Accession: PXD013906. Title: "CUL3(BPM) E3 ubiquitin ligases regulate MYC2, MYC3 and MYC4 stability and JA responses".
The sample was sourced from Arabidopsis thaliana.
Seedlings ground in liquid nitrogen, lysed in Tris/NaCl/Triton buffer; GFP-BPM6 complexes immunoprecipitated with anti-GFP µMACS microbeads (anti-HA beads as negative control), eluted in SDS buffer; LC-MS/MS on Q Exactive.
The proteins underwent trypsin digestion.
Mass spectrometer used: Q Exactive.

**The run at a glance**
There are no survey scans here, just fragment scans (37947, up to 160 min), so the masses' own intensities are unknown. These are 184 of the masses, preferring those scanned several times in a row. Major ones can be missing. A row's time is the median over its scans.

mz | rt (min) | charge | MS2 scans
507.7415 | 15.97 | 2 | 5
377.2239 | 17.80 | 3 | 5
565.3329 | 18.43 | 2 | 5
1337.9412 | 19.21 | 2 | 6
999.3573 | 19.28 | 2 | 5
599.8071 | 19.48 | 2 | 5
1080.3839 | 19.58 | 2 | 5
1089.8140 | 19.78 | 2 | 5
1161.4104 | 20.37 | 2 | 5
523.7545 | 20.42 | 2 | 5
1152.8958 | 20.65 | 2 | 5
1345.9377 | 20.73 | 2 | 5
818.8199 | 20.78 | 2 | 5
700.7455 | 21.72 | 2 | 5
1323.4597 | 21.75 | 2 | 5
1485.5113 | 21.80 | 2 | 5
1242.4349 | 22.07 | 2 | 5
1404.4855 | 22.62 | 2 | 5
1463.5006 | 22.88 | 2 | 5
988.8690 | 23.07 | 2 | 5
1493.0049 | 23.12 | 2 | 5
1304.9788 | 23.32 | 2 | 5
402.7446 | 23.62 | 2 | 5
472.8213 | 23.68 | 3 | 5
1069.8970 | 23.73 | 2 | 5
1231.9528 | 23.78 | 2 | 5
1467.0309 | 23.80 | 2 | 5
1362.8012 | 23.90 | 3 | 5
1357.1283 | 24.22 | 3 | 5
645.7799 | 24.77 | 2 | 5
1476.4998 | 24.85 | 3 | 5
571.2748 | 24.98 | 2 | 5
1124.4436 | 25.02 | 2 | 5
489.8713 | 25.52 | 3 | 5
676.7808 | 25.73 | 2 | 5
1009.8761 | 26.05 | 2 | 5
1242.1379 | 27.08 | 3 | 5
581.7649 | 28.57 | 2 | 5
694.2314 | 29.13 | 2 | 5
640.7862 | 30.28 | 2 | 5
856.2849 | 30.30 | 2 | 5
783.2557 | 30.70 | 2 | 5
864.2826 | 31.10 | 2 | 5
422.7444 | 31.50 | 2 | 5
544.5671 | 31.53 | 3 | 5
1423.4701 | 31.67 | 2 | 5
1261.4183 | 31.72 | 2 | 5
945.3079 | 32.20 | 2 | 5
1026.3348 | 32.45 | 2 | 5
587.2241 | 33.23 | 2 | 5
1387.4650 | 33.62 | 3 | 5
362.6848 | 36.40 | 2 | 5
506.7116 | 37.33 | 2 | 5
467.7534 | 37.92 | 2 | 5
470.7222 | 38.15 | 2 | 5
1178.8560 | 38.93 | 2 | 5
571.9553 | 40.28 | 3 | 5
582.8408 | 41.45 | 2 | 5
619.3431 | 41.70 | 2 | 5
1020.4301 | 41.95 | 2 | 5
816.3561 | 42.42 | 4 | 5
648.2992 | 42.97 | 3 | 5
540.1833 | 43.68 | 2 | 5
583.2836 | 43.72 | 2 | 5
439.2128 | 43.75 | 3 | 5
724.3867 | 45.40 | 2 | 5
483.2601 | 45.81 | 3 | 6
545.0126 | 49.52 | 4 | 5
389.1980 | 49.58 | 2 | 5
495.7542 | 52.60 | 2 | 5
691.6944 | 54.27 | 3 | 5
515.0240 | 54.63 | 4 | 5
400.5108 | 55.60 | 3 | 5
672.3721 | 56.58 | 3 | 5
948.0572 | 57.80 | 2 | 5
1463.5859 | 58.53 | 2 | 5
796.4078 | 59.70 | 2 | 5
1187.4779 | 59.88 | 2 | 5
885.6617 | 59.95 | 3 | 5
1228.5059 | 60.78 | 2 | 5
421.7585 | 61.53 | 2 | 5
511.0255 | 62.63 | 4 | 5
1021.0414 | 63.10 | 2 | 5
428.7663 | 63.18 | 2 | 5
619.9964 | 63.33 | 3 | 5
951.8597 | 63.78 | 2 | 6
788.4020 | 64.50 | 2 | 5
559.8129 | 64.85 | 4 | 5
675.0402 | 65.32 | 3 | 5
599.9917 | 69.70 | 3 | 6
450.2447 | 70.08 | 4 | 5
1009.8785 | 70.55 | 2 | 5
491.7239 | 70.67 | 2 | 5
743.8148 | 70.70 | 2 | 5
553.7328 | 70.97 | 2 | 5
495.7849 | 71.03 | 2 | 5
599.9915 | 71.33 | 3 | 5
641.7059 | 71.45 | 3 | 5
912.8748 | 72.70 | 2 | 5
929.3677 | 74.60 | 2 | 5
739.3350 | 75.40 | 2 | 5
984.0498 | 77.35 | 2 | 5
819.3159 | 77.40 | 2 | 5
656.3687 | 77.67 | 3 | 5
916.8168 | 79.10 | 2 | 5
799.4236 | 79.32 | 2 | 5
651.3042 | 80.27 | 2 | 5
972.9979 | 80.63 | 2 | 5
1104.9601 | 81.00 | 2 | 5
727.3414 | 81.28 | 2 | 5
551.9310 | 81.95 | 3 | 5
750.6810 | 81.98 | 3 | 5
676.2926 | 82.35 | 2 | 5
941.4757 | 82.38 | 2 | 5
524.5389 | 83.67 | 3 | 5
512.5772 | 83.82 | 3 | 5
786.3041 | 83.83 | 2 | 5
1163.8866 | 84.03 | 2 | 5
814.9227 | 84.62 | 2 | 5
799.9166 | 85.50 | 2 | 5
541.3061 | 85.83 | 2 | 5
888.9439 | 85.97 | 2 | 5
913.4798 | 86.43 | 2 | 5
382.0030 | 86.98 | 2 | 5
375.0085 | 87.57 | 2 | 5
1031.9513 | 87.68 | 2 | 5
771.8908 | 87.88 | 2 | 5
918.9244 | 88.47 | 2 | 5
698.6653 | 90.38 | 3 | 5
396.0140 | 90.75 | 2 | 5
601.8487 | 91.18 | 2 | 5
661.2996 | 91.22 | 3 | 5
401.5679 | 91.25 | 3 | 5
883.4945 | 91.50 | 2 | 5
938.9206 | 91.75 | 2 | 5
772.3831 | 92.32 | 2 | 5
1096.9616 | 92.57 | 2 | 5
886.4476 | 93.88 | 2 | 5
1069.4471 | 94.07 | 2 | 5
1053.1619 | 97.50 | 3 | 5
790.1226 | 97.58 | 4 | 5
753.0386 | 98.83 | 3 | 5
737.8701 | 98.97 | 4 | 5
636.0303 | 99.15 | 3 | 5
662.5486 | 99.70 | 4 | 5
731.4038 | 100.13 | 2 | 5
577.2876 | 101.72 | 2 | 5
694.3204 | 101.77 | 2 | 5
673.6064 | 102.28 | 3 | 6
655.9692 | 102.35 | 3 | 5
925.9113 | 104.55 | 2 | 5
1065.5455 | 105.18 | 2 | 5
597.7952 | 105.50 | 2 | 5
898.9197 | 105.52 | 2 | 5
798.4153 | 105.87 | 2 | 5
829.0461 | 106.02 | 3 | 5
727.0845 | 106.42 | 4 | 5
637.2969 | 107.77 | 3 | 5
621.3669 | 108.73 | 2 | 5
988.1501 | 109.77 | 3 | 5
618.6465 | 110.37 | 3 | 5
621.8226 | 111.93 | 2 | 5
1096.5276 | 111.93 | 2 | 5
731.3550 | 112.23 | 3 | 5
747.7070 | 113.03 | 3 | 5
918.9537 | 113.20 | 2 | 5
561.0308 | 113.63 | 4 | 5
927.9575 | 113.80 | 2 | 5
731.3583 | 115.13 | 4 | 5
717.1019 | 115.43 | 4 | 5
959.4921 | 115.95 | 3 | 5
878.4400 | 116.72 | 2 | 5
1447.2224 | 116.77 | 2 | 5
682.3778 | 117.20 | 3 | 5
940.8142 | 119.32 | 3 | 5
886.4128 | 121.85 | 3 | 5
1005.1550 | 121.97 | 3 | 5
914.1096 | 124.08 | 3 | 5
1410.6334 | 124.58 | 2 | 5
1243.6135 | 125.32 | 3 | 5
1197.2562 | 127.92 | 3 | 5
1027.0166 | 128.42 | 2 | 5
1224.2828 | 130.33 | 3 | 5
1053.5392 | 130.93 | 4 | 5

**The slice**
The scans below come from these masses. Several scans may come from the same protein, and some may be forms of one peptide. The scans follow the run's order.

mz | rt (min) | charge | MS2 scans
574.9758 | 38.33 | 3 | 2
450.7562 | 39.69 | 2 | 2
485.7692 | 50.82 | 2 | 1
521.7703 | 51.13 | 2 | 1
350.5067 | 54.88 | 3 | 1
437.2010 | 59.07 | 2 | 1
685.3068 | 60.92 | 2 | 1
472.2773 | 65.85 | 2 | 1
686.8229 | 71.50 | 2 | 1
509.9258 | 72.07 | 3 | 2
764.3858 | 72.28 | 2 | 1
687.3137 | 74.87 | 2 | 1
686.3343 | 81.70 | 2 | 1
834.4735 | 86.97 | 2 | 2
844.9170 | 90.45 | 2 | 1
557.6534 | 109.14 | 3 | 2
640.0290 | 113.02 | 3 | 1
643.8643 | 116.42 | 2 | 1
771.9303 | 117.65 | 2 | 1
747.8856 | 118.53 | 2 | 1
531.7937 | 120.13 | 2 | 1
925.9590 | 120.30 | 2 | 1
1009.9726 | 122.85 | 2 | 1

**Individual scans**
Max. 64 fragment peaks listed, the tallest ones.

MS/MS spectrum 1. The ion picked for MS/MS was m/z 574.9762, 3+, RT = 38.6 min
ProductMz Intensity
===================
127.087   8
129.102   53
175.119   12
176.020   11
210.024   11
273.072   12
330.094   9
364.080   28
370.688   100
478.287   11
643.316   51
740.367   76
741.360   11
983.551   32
Suggested sequence: AKIQDKEGIPPDQQR [low, 60%]
Protein: Ubiquitin-ribosomal protein eL40z fusion protein (RPL40A, B9DHA6) (or a close relative), if the peptide is right
Ions assigned: [(175.119, "y1"), (370.688, "y6^2+"), (643.316, "y5"), (740.367, "y6"), (983.551, "b9")]

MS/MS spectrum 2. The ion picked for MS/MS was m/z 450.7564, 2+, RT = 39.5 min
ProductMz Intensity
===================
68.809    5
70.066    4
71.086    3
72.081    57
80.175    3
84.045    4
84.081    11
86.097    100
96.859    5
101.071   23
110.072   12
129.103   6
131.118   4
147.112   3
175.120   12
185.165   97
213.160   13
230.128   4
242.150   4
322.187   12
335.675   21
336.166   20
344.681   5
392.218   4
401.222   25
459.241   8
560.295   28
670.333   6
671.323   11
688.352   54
Suggested sequence: VIQTHFR [high, 99%]
Protein: BAG family molecular chaperone regulator 8, chloroplastic (BAG1, Q9LIB3)
Ions assigned: [(72.081, "Imm-V"), (84.045, "Imm-Q-NH3"), (86.097, "Imm-L/I"), (101.071, "Imm-Q"), (110.072, "Imm-H"), (175.120, "y1"), (185.165, "a2"), (213.160, "b2"), (242.150, "int(IQ)"), (322.187, "y2"), (335.675, "y5-H2O^2+"), (336.166, "y5-NH3^2+"), (344.681, "y5^2+"), (392.218, "y6-H2O^2+"), (401.222, "y6^2+"), (560.295, "y4"), (671.323, "y5-NH3"), (688.352, "y5")]

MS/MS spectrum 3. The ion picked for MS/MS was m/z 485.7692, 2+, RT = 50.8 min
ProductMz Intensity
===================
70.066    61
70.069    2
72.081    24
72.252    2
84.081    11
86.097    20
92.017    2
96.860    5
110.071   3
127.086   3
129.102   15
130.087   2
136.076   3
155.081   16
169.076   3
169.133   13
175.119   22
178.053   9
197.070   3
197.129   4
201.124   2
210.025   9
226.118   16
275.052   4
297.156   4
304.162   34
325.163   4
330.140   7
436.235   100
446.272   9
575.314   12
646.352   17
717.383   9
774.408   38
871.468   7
Suggested sequence: VPGAAEASIR [high, 99%]
Protein: Ribonuclease TUDOR 1 (TSN1, Q8VZG7) (or a close relative)
Ions assigned: [(70.066, "Imm-P"), (72.081, "Imm-V"), (86.097, "Imm-L/I"), (127.086, "int(PG-CO)"), (155.081, "int(PG)"), (169.133, "a2"), (175.119, "y1"), (197.129, "b2"), (201.124, "int(SI)"), (226.118, "int(PGA)"), (297.156, "int(PGAA)"), (436.235, "y9^2+"), (446.272, "y4"), (575.314, "y5"), (646.352, "y6"), (717.383, "y7"), (774.408, "y8"), (871.468, "y9")]

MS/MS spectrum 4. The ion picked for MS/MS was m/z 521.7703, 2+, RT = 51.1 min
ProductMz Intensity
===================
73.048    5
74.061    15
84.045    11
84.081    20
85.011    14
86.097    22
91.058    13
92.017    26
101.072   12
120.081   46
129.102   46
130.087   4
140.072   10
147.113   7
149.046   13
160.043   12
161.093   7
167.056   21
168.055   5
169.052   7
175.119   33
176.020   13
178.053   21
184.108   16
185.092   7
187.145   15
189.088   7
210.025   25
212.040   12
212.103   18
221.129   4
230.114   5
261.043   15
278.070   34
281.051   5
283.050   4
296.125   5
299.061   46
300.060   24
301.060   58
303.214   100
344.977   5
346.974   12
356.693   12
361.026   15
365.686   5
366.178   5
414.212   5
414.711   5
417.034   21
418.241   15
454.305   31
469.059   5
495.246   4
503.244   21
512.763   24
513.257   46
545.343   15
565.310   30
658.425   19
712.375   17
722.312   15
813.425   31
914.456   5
Suggested sequence: QTTFFDKR [high, 99%]
Protein: NAD(P)H-quinone oxidoreductase subunit 5, chloroplastic (ndhF, P56752)
Ions assigned: [(74.061, "Imm-T"), (84.045, "Imm-Q-NH3"), (84.081, "Imm-K-NH3"), (101.072, "a1"), (120.081, "Imm-F"), (175.119, "y1"), (212.103, "b2-H2O"), (230.114, "b2"), (303.214, "y2"), (356.693, "y5^2+"), (418.241, "y3"), (512.763, "p-H2O^2+"), (513.257, "p-NH3^2+"), (565.310, "y4"), (712.375, "y5"), (722.312, "b6-H2O"), (813.425, "y6")]

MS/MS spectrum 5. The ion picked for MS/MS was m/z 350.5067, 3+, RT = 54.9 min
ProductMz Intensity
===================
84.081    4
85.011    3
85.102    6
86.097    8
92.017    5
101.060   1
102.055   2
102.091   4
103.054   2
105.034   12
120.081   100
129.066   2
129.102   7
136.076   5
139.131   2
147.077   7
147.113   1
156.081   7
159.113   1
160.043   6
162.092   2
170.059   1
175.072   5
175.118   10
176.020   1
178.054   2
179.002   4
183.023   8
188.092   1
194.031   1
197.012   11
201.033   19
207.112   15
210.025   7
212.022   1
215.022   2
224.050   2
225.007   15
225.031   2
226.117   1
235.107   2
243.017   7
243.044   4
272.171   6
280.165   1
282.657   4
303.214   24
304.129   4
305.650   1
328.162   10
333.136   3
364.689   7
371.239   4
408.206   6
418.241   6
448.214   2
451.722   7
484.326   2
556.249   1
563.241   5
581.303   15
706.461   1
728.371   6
Suggested sequence: FSSFYDKR [high, 99%]
Protein: BAG family molecular chaperone regulator 8, chloroplastic (BAG1, Q9LIB3)
Ions assigned: [(84.081, "Imm-K-NH3"), (120.081, "Imm-F"), (136.076, "Imm-Y"), (147.077, "int(SS-CO)"), (175.072, "int(SS)"), (175.118, "y1"), (207.112, "a2"), (235.107, "b2"), (303.214, "y2"), (304.129, "b3-H2O"), (364.689, "y5^2+"), (408.206, "y6^2+"), (418.241, "y3"), (451.722, "y7^2+"), (581.303, "y4"), (728.371, "y5")]

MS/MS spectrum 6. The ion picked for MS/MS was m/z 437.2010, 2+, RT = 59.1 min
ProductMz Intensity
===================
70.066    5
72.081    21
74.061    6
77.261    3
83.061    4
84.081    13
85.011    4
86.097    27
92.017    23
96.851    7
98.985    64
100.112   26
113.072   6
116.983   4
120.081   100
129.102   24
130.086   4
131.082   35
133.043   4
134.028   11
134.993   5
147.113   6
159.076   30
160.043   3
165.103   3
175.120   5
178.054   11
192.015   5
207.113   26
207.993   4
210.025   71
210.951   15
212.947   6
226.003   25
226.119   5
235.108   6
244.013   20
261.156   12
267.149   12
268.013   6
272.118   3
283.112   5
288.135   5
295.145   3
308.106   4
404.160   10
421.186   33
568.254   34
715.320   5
Suggested sequence: ASFFC[Carbamidomethyl]NK [high, 99%]
Protein: NAD(P)H-quinone oxidoreductase subunit 5, chloroplastic (ndhF, P56752)
Ions assigned: [(84.081, "Imm-K-NH3"), (120.081, "Imm-F"), (129.102, "y1-H2O"), (130.086, "y1-NH3"), (131.082, "a2"), (133.043, "Imm-C(cam)"), (147.113, "y1"), (159.076, "b2"), (261.156, "y2"), (288.135, "b3-H2O"), (404.160, "y3-NH3"), (421.186, "y3"), (568.254, "y4"), (715.320, "y5")]

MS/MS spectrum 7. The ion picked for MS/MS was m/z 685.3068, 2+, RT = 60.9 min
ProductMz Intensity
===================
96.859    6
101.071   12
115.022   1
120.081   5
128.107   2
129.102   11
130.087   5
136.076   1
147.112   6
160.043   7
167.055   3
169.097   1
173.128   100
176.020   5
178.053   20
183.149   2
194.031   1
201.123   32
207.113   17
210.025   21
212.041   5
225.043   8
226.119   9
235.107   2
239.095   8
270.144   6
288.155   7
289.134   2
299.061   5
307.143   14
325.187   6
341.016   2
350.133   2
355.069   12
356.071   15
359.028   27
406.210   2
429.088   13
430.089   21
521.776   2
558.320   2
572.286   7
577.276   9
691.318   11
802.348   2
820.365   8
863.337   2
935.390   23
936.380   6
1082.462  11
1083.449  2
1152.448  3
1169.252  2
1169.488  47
Suggested sequence: TVSFDENGNVC[Carbamidomethyl]K [high, 99%]
Protein: BAG family molecular chaperone regulator 8, chloroplastic (BAG1, Q9LIB3)
Ions assigned: [(120.081, "Imm-F"), (129.102, "y1-H2O"), (130.087, "y1-NH3"), (147.112, "y1"), (173.128, "a2"), (201.123, "b2"), (207.113, "int(SF-CO)"), (235.107, "int(SF)"), (270.144, "b3-H2O"), (288.155, "b3"), (289.134, "y2-H2O"), (307.143, "y2"), (350.133, "int(SFD)"), (406.210, "y3"), (577.276, "y5"), (691.318, "y6"), (802.348, "y7-H2O"), (820.365, "y7"), (935.390, "y8"), (1082.462, "y9"), (1169.488, "y10")]

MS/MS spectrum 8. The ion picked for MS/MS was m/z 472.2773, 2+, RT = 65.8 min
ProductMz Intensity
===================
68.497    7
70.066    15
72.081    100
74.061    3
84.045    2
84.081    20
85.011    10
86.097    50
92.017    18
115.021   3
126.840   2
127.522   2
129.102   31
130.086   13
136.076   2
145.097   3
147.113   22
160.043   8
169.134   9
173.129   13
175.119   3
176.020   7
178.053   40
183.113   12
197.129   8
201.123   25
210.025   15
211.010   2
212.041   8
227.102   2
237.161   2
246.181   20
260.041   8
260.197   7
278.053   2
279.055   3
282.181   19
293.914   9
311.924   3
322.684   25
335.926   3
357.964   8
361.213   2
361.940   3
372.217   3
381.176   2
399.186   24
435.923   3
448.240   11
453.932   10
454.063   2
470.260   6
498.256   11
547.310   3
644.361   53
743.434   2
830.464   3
Suggested sequence: LSVPVSDVK [high, 99%]
Protein: Malate dehydrogenase 1, cytoplasmic (MDH1, P93819) (or a close relative)
Ions assigned: [(70.066, "Imm-P"), (72.081, "Imm-V"), (84.081, "Imm-K-NH3"), (86.097, "Imm-L/I"), (129.102, "y1-H2O"), (130.086, "y1-NH3"), (147.113, "y1"), (169.134, "int(VP-CO)"), (173.129, "a2"), (183.113, "b2-H2O"), (197.129, "int(VP)"), (201.123, "b2"), (246.181, "y2"), (282.181, "b3-H2O"), (322.684, "y6^2+"), (372.217, "y7^2+"), (399.186, "int(PVSD)"), (448.240, "y4"), (498.256, "int(PVSDV)"), (547.310, "y5"), (644.361, "y6"), (743.434, "y7"), (830.464, "y8")]

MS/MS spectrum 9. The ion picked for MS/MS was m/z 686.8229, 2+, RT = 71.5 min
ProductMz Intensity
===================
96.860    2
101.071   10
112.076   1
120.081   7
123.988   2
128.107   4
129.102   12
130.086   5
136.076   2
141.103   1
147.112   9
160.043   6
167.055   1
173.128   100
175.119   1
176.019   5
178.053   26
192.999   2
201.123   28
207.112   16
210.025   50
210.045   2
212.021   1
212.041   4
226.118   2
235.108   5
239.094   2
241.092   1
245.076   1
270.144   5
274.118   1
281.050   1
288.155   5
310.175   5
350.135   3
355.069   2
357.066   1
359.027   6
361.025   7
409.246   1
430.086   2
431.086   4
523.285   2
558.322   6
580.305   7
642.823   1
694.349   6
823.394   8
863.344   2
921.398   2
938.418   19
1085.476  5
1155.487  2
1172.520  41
Suggested sequence: TVSFDENGNVYK [high, 99%]
Protein: BAG family molecular chaperone regulator 8, chloroplastic (BAG1, Q9LIB3)
Ions assigned: [(120.081, "Imm-F"), (129.102, "y1-H2O"), (130.086, "y1-NH3"), (136.076, "Imm-Y"), (147.112, "y1"), (173.128, "a2"), (201.123, "b2"), (207.112, "int(SF-CO)"), (235.108, "int(SF)"), (245.076, "int(DE)"), (270.144, "b3-H2O"), (288.155, "b3"), (310.175, "y2"), (350.135, "int(SFD)"), (409.246, "y3"), (523.285, "y4"), (580.305, "y5"), (694.349, "y6"), (823.394, "y7"), (921.398, "y8-NH3"), (938.418, "y8"), (1155.487, "y10-NH3"), (1172.520, "y10")]

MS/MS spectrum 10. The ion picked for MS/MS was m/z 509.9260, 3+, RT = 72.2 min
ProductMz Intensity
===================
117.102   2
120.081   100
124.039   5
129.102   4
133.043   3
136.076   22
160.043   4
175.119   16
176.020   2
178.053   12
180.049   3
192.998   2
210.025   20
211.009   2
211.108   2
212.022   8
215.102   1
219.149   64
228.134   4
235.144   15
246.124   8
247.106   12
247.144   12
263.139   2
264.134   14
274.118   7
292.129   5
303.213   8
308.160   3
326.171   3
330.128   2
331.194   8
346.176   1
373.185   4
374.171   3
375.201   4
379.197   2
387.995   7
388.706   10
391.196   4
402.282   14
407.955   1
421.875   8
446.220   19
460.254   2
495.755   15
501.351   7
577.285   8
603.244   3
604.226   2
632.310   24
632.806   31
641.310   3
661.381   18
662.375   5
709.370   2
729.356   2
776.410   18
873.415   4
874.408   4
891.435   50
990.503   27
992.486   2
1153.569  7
Suggested sequence: FVQYVDDC[Carbamidomethyl]VVKR [high, 99%]
Protein: BAG family molecular chaperone regulator 8, chloroplastic (BAG1, Q9LIB3)
Ions assigned: [(120.081, "Imm-F"), (133.043, "Imm-C(cam)"), (136.076, "Imm-Y"), (175.119, "y1"), (215.102, "int(VD)"), (219.149, "a2"), (228.134, "int(VQ)"), (235.144, "int(YV-CO)"), (247.144, "b2"), (263.139, "int(YV)"), (264.134, "int(QY-CO)"), (292.129, "int(QY)"), (303.213, "y2"), (330.128, "int(VDD)"), (331.194, "y5^2+"), (375.201, "b3"), (388.706, "y6^2+"), (391.196, "int(VQY)"), (402.282, "y3"), (446.220, "y7^2+"), (495.755, "y8^2+"), (501.351, "y4"), (577.285, "y9^2+"), (632.310, "y10-H2O^2+"), (632.806, "y10-NH3^2+"), (641.310, "y10^2+"), (661.381, "y5"), (776.410, "y6"), (874.408, "y7-NH3"), (891.435, "y7"), (990.503, "y8"), (1153.569, "y9")]

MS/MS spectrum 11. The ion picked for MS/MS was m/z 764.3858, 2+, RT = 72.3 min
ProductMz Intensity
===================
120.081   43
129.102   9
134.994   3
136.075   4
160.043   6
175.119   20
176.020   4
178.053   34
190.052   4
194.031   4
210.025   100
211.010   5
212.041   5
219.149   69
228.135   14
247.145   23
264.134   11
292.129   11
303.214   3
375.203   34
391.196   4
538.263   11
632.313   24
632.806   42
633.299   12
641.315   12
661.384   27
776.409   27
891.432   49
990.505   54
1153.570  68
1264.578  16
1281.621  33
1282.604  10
Same neutral mass as scan 10, in a different charge state and at about the same time. Shared peaks include that scan's y1, y2, y5, y6, y7, y8, y9 and y10^2+.
Suggested sequence: FVQYVDDC[Carbamidomethyl]VVKR [high, 99%]
Protein: BAG family molecular chaperone regulator 8, chloroplastic (BAG1, Q9LIB3)
Ions assigned: [(120.081, "Imm-F"), (136.075, "Imm-Y"), (175.119, "y1"), (219.149, "a2"), (228.135, "int(VQ)"), (247.145, "b2"), (264.134, "int(QY-CO)"), (292.129, "int(QY)"), (303.214, "y2"), (375.203, "b3"), (391.196, "int(VQY)"), (538.263, "b4"), (632.313, "y10-H2O^2+"), (632.806, "y10-NH3^2+"), (641.315, "y10^2+"), (661.384, "y5"), (776.409, "y6"), (891.432, "y7"), (990.505, "y8"), (1153.570, "y9"), (1281.621, "y10")]

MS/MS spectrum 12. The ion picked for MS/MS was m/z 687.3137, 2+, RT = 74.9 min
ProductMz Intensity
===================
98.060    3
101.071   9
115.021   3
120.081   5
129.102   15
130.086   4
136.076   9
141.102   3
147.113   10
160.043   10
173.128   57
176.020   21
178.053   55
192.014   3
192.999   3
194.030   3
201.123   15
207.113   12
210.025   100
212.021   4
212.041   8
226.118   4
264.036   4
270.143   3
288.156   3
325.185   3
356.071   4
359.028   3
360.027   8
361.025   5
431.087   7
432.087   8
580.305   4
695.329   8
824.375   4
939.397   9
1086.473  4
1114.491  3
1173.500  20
Compared with scan 9, this peptide measures about 0.98 Da heavier. Recurring here: that scan's b2, b3, y1 and y5. Shifted by that mass: scan 9's y6 to 695.329, y7 to 824.375, y8 to 939.397, y10 to 1173.500.
Suggested sequence: TVSFDEN[Deamidated]GNVYK [high, 98%]
Protein: BAG family molecular chaperone regulator 8, chloroplastic (BAG1, Q9LIB3)
Ions assigned: [(120.081, "Imm-F"), (129.102, "y1-H2O"), (130.086, "y1-NH3"), (136.076, "Imm-Y"), (147.113, "y1"), (173.128, "a2"), (201.123, "b2"), (270.143, "b3-H2O"), (288.156, "b3"), (580.305, "y5"), (695.329, "y6"), (824.375, "y7"), (939.397, "y8"), (1086.473, "y9"), (1173.500, "y10")]

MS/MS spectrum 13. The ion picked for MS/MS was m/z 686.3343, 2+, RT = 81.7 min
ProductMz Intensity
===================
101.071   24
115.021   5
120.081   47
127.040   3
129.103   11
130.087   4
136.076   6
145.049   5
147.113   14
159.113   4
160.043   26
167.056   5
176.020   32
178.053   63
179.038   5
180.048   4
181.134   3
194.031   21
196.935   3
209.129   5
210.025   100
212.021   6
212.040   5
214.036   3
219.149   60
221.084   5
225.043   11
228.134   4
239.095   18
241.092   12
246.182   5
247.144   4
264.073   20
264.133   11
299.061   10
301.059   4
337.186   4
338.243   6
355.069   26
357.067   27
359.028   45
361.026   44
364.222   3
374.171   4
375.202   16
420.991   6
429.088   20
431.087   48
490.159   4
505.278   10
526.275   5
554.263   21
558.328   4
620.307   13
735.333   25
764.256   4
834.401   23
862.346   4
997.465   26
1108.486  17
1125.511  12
Compared with scan 10, the neutral mass is about 156.10 Da lighter. The peaks in common include scan 10's b2 and b3. Shifted by that mass: scan 10's y2 to 147.113 (y1 here), y3 to 246.182 (y2 here), y5 to 505.278 (y4 here), y6 to 620.307 (y5 here), y7 to 735.333 (y6 here).
Suggested sequence: FVQYVDDC[Carbamidomethyl]VVK [high, 99%]
Protein: BAG family molecular chaperone regulator 8, chloroplastic (BAG1, Q9LIB3)
Ions assigned: [(101.071, "Imm-Q"), (120.081, "Imm-F"), (129.103, "y1-H2O"), (130.087, "y1-NH3"), (136.076, "Imm-Y"), (147.113, "y1"), (219.149, "a2"), (246.182, "y2"), (247.144, "b2"), (375.202, "b3"), (490.159, "int(VDDC[Carbamidomethyl])"), (505.278, "y4"), (554.263, "y9-H2O^2+"), (620.307, "y5"), (735.333, "y6"), (834.401, "y7"), (997.465, "y8")]

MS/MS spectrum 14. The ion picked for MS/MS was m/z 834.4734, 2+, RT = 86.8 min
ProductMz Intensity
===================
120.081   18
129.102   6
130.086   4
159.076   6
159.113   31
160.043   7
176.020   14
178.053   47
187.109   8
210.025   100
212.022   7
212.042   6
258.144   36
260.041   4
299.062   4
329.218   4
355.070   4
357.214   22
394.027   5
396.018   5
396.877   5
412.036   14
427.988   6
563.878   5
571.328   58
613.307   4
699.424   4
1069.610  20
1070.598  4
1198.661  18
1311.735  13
Suggested sequence: TGVVIEGDVVKPPVMK [fairly high, 90%]
Protein: BAG family molecular chaperone regulator 8, chloroplastic (BAG1, Q9LIB3)
Ions assigned: [(129.102, "y1-H2O"), (130.086, "y1-NH3"), (159.076, "b2"), (258.144, "b3"), (329.218, "a4"), (357.214, "b4"), (571.328, "y5"), (699.424, "y6"), (1069.610, "y10"), (1198.661, "y11"), (1311.735, "y12")]

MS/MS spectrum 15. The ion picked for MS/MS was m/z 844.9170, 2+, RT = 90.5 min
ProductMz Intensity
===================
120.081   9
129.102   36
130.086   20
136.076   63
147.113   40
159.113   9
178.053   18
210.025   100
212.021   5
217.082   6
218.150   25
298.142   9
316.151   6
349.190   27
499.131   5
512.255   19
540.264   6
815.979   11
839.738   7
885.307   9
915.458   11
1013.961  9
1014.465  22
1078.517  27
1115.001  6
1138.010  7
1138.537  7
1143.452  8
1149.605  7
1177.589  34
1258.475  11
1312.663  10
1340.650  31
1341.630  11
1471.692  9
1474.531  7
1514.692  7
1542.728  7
Suggested sequence: [Acetyl]-ATTLSRDQYVYMAK [high, 99%]
Protein: 14-3-3-like protein G-BOX factor 14 kappa (GRF8, P48348)
Ions assigned: [(129.102, "y1-H2O"), (130.086, "y1-NH3"), (136.076, "Imm-Y"), (147.113, "y1"), (218.150, "y2"), (298.142, "b3-H2O"), (316.151, "b3"), (349.190, "y3"), (512.255, "y4"), (915.458, "b8"), (1078.517, "b9"), (1177.589, "b10"), (1312.663, "a11"), (1340.650, "b11"), (1471.692, "b12"), (1542.728, "b13")]

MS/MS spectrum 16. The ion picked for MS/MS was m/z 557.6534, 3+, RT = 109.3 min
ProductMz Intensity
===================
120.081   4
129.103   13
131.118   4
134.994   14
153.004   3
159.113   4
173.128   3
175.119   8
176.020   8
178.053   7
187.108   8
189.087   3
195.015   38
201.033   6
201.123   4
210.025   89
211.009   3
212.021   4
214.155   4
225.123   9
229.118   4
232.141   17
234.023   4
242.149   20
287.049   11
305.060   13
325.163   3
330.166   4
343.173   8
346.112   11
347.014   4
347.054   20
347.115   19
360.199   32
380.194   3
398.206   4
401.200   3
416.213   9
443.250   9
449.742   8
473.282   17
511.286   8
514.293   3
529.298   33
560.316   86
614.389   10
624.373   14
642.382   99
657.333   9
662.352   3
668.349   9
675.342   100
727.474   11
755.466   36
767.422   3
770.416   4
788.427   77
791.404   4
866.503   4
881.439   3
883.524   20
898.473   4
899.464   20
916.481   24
Suggested sequence: KATDLLLQLDSIQGR [high, 99%]
Protein: BAG family molecular chaperone regulator 8, chloroplastic (BAG1, Q9LIB3)
Ions assigned: [(173.128, "int(SI-CO)"), (175.119, "y1"), (201.123, "int(SI)"), (214.155, "int(LQ-CO)"), (229.118, "int(DL)"), (232.141, "y2"), (242.149, "int(LQ)"), (330.166, "int(TDL)"), (343.173, "y3-NH3"), (360.199, "y3"), (398.206, "b4-H2O"), (401.200, "int(ATDL)"), (416.213, "b4"), (443.250, "int(TDLL)"), (449.742, "y8-H2O^2+"), (473.282, "y4"), (511.286, "b5-H2O"), (529.298, "b5"), (560.316, "y5"), (614.389, "a6"), (624.373, "b6-H2O"), (642.382, "b6"), (657.333, "y6-H2O"), (675.342, "y6"), (727.474, "a7"), (755.466, "b7"), (770.416, "y7-H2O"), (788.427, "y7"), (866.503, "b8-NH3"), (883.524, "b8"), (898.473, "y8-H2O"), (899.464, "y8-NH3"), (916.481, "y8")]

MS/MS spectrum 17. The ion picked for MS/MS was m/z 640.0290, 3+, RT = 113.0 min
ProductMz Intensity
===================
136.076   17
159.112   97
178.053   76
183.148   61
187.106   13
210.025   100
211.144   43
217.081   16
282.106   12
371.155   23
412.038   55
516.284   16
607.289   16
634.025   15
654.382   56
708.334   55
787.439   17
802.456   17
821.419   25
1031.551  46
Suggested sequence: LNKNFGLVPLLTMNNTK with an M+1 precursor [fairly high, 90%]
Protein: NAD(P)H-quinone oxidoreductase subunit 5, chloroplastic (ndhF, P56752)
Ions assigned: [(516.284, "y9^2+"), (607.289, "y5"), (634.025, "p-NH3^3+"), (708.334, "y6"), (787.439, "b7"), (821.419, "y7"), (1031.551, "y9")]

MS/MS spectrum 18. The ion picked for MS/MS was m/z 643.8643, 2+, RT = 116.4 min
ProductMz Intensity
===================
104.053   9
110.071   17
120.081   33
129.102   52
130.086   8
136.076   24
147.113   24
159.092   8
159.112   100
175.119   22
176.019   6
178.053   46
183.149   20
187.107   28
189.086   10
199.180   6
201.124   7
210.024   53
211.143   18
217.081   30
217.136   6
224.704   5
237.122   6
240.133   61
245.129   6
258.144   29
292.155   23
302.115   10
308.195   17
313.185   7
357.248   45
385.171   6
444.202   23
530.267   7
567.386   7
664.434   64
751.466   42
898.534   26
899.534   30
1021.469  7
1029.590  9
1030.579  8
Suggested sequence: GSLMFSPPLPLK [high, 99%]
Protein: BAG family molecular chaperone regulator 8, chloroplastic (BAG1, Q9LIB3)
Ions assigned: [(104.053, "Imm-M"), (120.081, "Imm-F"), (129.102, "y1-H2O"), (130.086, "y1-NH3"), (147.113, "y1"), (240.133, "b3-H2O"), (258.144, "b3"), (308.195, "int(PPL)"), (357.248, "y3"), (567.386, "y5"), (664.434, "y6"), (751.466, "y7"), (898.534, "y8"), (1029.590, "y9")]

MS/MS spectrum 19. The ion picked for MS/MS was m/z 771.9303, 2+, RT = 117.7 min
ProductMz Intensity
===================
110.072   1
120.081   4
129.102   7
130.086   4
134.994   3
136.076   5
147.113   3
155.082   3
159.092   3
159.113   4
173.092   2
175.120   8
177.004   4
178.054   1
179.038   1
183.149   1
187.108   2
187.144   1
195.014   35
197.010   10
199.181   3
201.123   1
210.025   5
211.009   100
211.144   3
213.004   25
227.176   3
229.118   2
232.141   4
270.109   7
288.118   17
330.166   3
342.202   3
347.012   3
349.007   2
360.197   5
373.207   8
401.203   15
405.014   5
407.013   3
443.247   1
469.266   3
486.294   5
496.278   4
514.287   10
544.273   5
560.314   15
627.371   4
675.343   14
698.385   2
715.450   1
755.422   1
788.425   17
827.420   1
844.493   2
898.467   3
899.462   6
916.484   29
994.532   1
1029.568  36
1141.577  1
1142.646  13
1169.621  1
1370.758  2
Compared with scan 16, this peptide measures about 128.09 Da lighter. Recurring here: that scan's y1, y2, y3, y5, y6, y7 and y8. Moved by the same mass: that scan's b4 to 288.118 (b3 here), b5 to 401.203 (b4 here), b6 to 514.287 (b5 here), b7 to 627.371 (b6 here), b8 to 755.422 (b7 here).
Suggested sequence: ATDLLLQLDSIQGR [high, 99%]
Protein: BAG family molecular chaperone regulator 8, chloroplastic (BAG1, Q9LIB3)
Ions assigned: [(155.082, "b2-H2O"), (173.092, "b2"), (175.120, "y1"), (199.181, "int(LL-CO)"), (201.123, "int(SI)"), (227.176, "int(LL)"), (229.118, "int(DL)"), (232.141, "y2"), (270.109, "b3-H2O"), (288.118, "b3"), (330.166, "int(TDL)"), (342.202, "int(DLL)"), (360.197, "y3"), (373.207, "a4"), (401.203, "b4"), (443.247, "int(TDLL)"), (486.294, "a5"), (496.278, "b5-H2O"), (514.287, "b5"), (560.314, "y5"), (627.371, "b6"), (675.343, "y6"), (755.422, "b7"), (788.425, "y7"), (898.467, "y8-H2O"), (899.462, "y8-NH3"), (916.484, "y8"), (1029.568, "y9"), (1142.646, "y10"), (1370.758, "y12")]

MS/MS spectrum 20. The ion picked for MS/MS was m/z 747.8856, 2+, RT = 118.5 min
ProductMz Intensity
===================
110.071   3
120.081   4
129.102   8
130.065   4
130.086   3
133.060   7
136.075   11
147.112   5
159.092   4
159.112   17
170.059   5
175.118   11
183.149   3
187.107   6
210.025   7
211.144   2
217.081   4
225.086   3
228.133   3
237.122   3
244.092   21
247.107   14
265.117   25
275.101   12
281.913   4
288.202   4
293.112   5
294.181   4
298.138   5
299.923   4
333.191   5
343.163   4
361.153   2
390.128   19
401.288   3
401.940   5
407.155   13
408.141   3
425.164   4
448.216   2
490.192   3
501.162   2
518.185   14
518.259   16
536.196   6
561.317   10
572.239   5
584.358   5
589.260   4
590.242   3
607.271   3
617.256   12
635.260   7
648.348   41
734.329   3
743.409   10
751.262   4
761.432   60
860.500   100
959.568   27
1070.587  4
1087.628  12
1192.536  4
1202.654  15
Suggested sequence: EYDQVVLSC[Carbamidomethyl]LLR [high, 99%]
Protein: BAG family molecular chaperone regulator 8, chloroplastic (BAG1, Q9LIB3)
Ions assigned: [(136.075, "Imm-Y"), (175.118, "y1"), (228.133, "int(QV)"), (244.092, "int(DQ)"), (265.117, "a2"), (275.101, "b2-H2O"), (288.202, "y2"), (293.112, "b2"), (343.163, "int(DQV)"), (361.153, "int(LSC[Carbamidomethyl])"), (390.128, "b3-H2O"), (401.288, "y3"), (407.155, "int(YDQ)"), (408.141, "b3"), (518.185, "b4-H2O"), (536.196, "b4"), (561.317, "y4"), (607.271, "a5"), (617.256, "b5-H2O"), (635.260, "b5"), (648.348, "y5"), (734.329, "b6"), (761.432, "y6"), (860.500, "y7"), (959.568, "y8"), (1087.628, "y9"), (1202.654, "y10")]

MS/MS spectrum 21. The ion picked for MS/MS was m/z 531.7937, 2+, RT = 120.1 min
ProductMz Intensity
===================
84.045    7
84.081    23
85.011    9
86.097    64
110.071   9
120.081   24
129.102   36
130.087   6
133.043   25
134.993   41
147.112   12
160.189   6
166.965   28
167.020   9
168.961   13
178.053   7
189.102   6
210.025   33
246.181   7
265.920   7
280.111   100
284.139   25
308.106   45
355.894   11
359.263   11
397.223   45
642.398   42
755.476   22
Suggested sequence: C[Carbamidomethyl]FLPWLVK [high, 99%]
Protein: Regulator of nonsense transcripts 1 homolog (UPF1, Q9FJR0)
Ions assigned: [(84.081, "Imm-K-NH3"), (86.097, "Imm-L/I"), (120.081, "Imm-F"), (129.102, "y1-H2O"), (130.087, "y1-NH3"), (133.043, "a1"), (147.112, "y1"), (246.181, "y2"), (280.111, "a2"), (284.139, "int(PW)"), (308.106, "b2"), (359.263, "y3"), (397.223, "int(LPW)"), (642.398, "y5"), (755.476, "y6")]

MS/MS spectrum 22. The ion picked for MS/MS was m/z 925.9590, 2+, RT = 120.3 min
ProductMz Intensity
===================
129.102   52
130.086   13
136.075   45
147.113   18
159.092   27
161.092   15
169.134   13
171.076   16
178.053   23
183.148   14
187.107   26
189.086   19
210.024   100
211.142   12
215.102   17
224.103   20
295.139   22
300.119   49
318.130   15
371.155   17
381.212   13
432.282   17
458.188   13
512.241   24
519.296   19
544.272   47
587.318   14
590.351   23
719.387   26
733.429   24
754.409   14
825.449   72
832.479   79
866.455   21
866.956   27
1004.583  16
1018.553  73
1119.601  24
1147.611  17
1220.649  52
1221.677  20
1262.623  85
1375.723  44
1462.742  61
Suggested sequence: STEASLDEWLEGTTLAK [high, 99%]
Protein: Translocon-associated protein subunit alpha (At2g21160, P45434)
Ions assigned: [(129.102, "y1-H2O"), (130.086, "y1-NH3"), (147.113, "y1"), (159.092, "Imm-W"), (161.092, "a2"), (171.076, "b2-H2O"), (189.086, "b2"), (300.119, "b3-H2O"), (318.130, "b3"), (371.155, "b4-H2O"), (432.282, "y4"), (458.188, "b5-H2O"), (590.351, "y6"), (719.387, "y7"), (832.479, "y8"), (1018.553, "y9"), (1147.611, "y10"), (1262.623, "y11"), (1375.723, "y12"), (1462.742, "y13")]

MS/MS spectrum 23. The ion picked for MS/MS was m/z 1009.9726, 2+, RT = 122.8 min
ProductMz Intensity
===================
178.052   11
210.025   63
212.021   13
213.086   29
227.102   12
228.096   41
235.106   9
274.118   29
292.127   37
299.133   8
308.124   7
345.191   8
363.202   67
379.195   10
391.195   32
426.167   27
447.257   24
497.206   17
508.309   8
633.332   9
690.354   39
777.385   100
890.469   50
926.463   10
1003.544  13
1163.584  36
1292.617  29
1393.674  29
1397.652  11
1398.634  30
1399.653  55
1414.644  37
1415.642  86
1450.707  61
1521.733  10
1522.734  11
Suggested sequence: none found

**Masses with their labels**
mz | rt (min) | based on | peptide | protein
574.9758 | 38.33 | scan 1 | AKIQDKEGIPPDQQR (uncertain) | RPL40A (or a close relative), if the peptide is right
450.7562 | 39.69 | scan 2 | VIQTHFR | BAG1
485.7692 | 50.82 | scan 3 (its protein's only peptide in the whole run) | VPGAAEASIR | TSN1 (or a close relative) (rests on one peptide)
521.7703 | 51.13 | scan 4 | QTTFFDKR | ndhF
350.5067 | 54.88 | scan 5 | FSSFYDKR | BAG1
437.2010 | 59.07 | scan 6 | ASFFC[Carbamidomethyl]NK | ndhF
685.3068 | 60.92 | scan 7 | TVSFDENGNVC[Carbamidomethyl]K | BAG1
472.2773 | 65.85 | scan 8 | LSVPVSDVK | MDH1 (or a close relative)
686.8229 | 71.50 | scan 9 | TVSFDENGNVYK | BAG1
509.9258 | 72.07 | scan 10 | FVQYVDDC[Carbamidomethyl]VVKR | BAG1
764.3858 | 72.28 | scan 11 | FVQYVDDC[Carbamidomethyl]VVKR | BAG1
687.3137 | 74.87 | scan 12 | TVSFDEN[Deamidated]GNVYK | BAG1
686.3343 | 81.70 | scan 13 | FVQYVDDC[Carbamidomethyl]VVK | BAG1
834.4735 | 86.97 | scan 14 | TGVVIEGDVVKPPVMK | BAG1
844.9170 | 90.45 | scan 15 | [Acetyl]-ATTLSRDQYVYMAK | GRF8
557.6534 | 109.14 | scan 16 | KATDLLLQLDSIQGR | BAG1
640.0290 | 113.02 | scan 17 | LNKNFGLVPLLTMNNTK with an M+1 precursor | ndhF
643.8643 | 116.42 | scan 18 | GSLMFSPPLPLK | BAG1
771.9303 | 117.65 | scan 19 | ATDLLLQLDSIQGR | BAG1
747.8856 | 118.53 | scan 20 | EYDQVVLSC[Carbamidomethyl]LLR | BAG1
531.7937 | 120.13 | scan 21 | C[Carbamidomethyl]FLPWLVK | UPF1
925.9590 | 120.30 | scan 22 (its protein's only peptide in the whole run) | STEASLDEWLEGTTLAK | At2g21160 (rests on one peptide)
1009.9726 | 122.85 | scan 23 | no label | -

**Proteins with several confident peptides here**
- Scans 2, 5, 7, 9, 10, 11, 12, 13, 14, 16, 18, 19 and 20: 11 peptides of BAG family molecular chaperone regulator 8, chloroplastic (BAG1, Q9LIB3). These scans cover residues 93-104, 116-123, 137-143, 187-201, 220-231, 289-304, 373-384, 442-453 and 537-548 of its 551 residues.
- Scans 4, 6 and 17: 3 peptides of NAD(P)H-quinone oxidoreductase subunit 5, chloroplastic (ndhF, P56752). These scans cover residues 487-503, 505-511 and 685-692 of its 746 residues.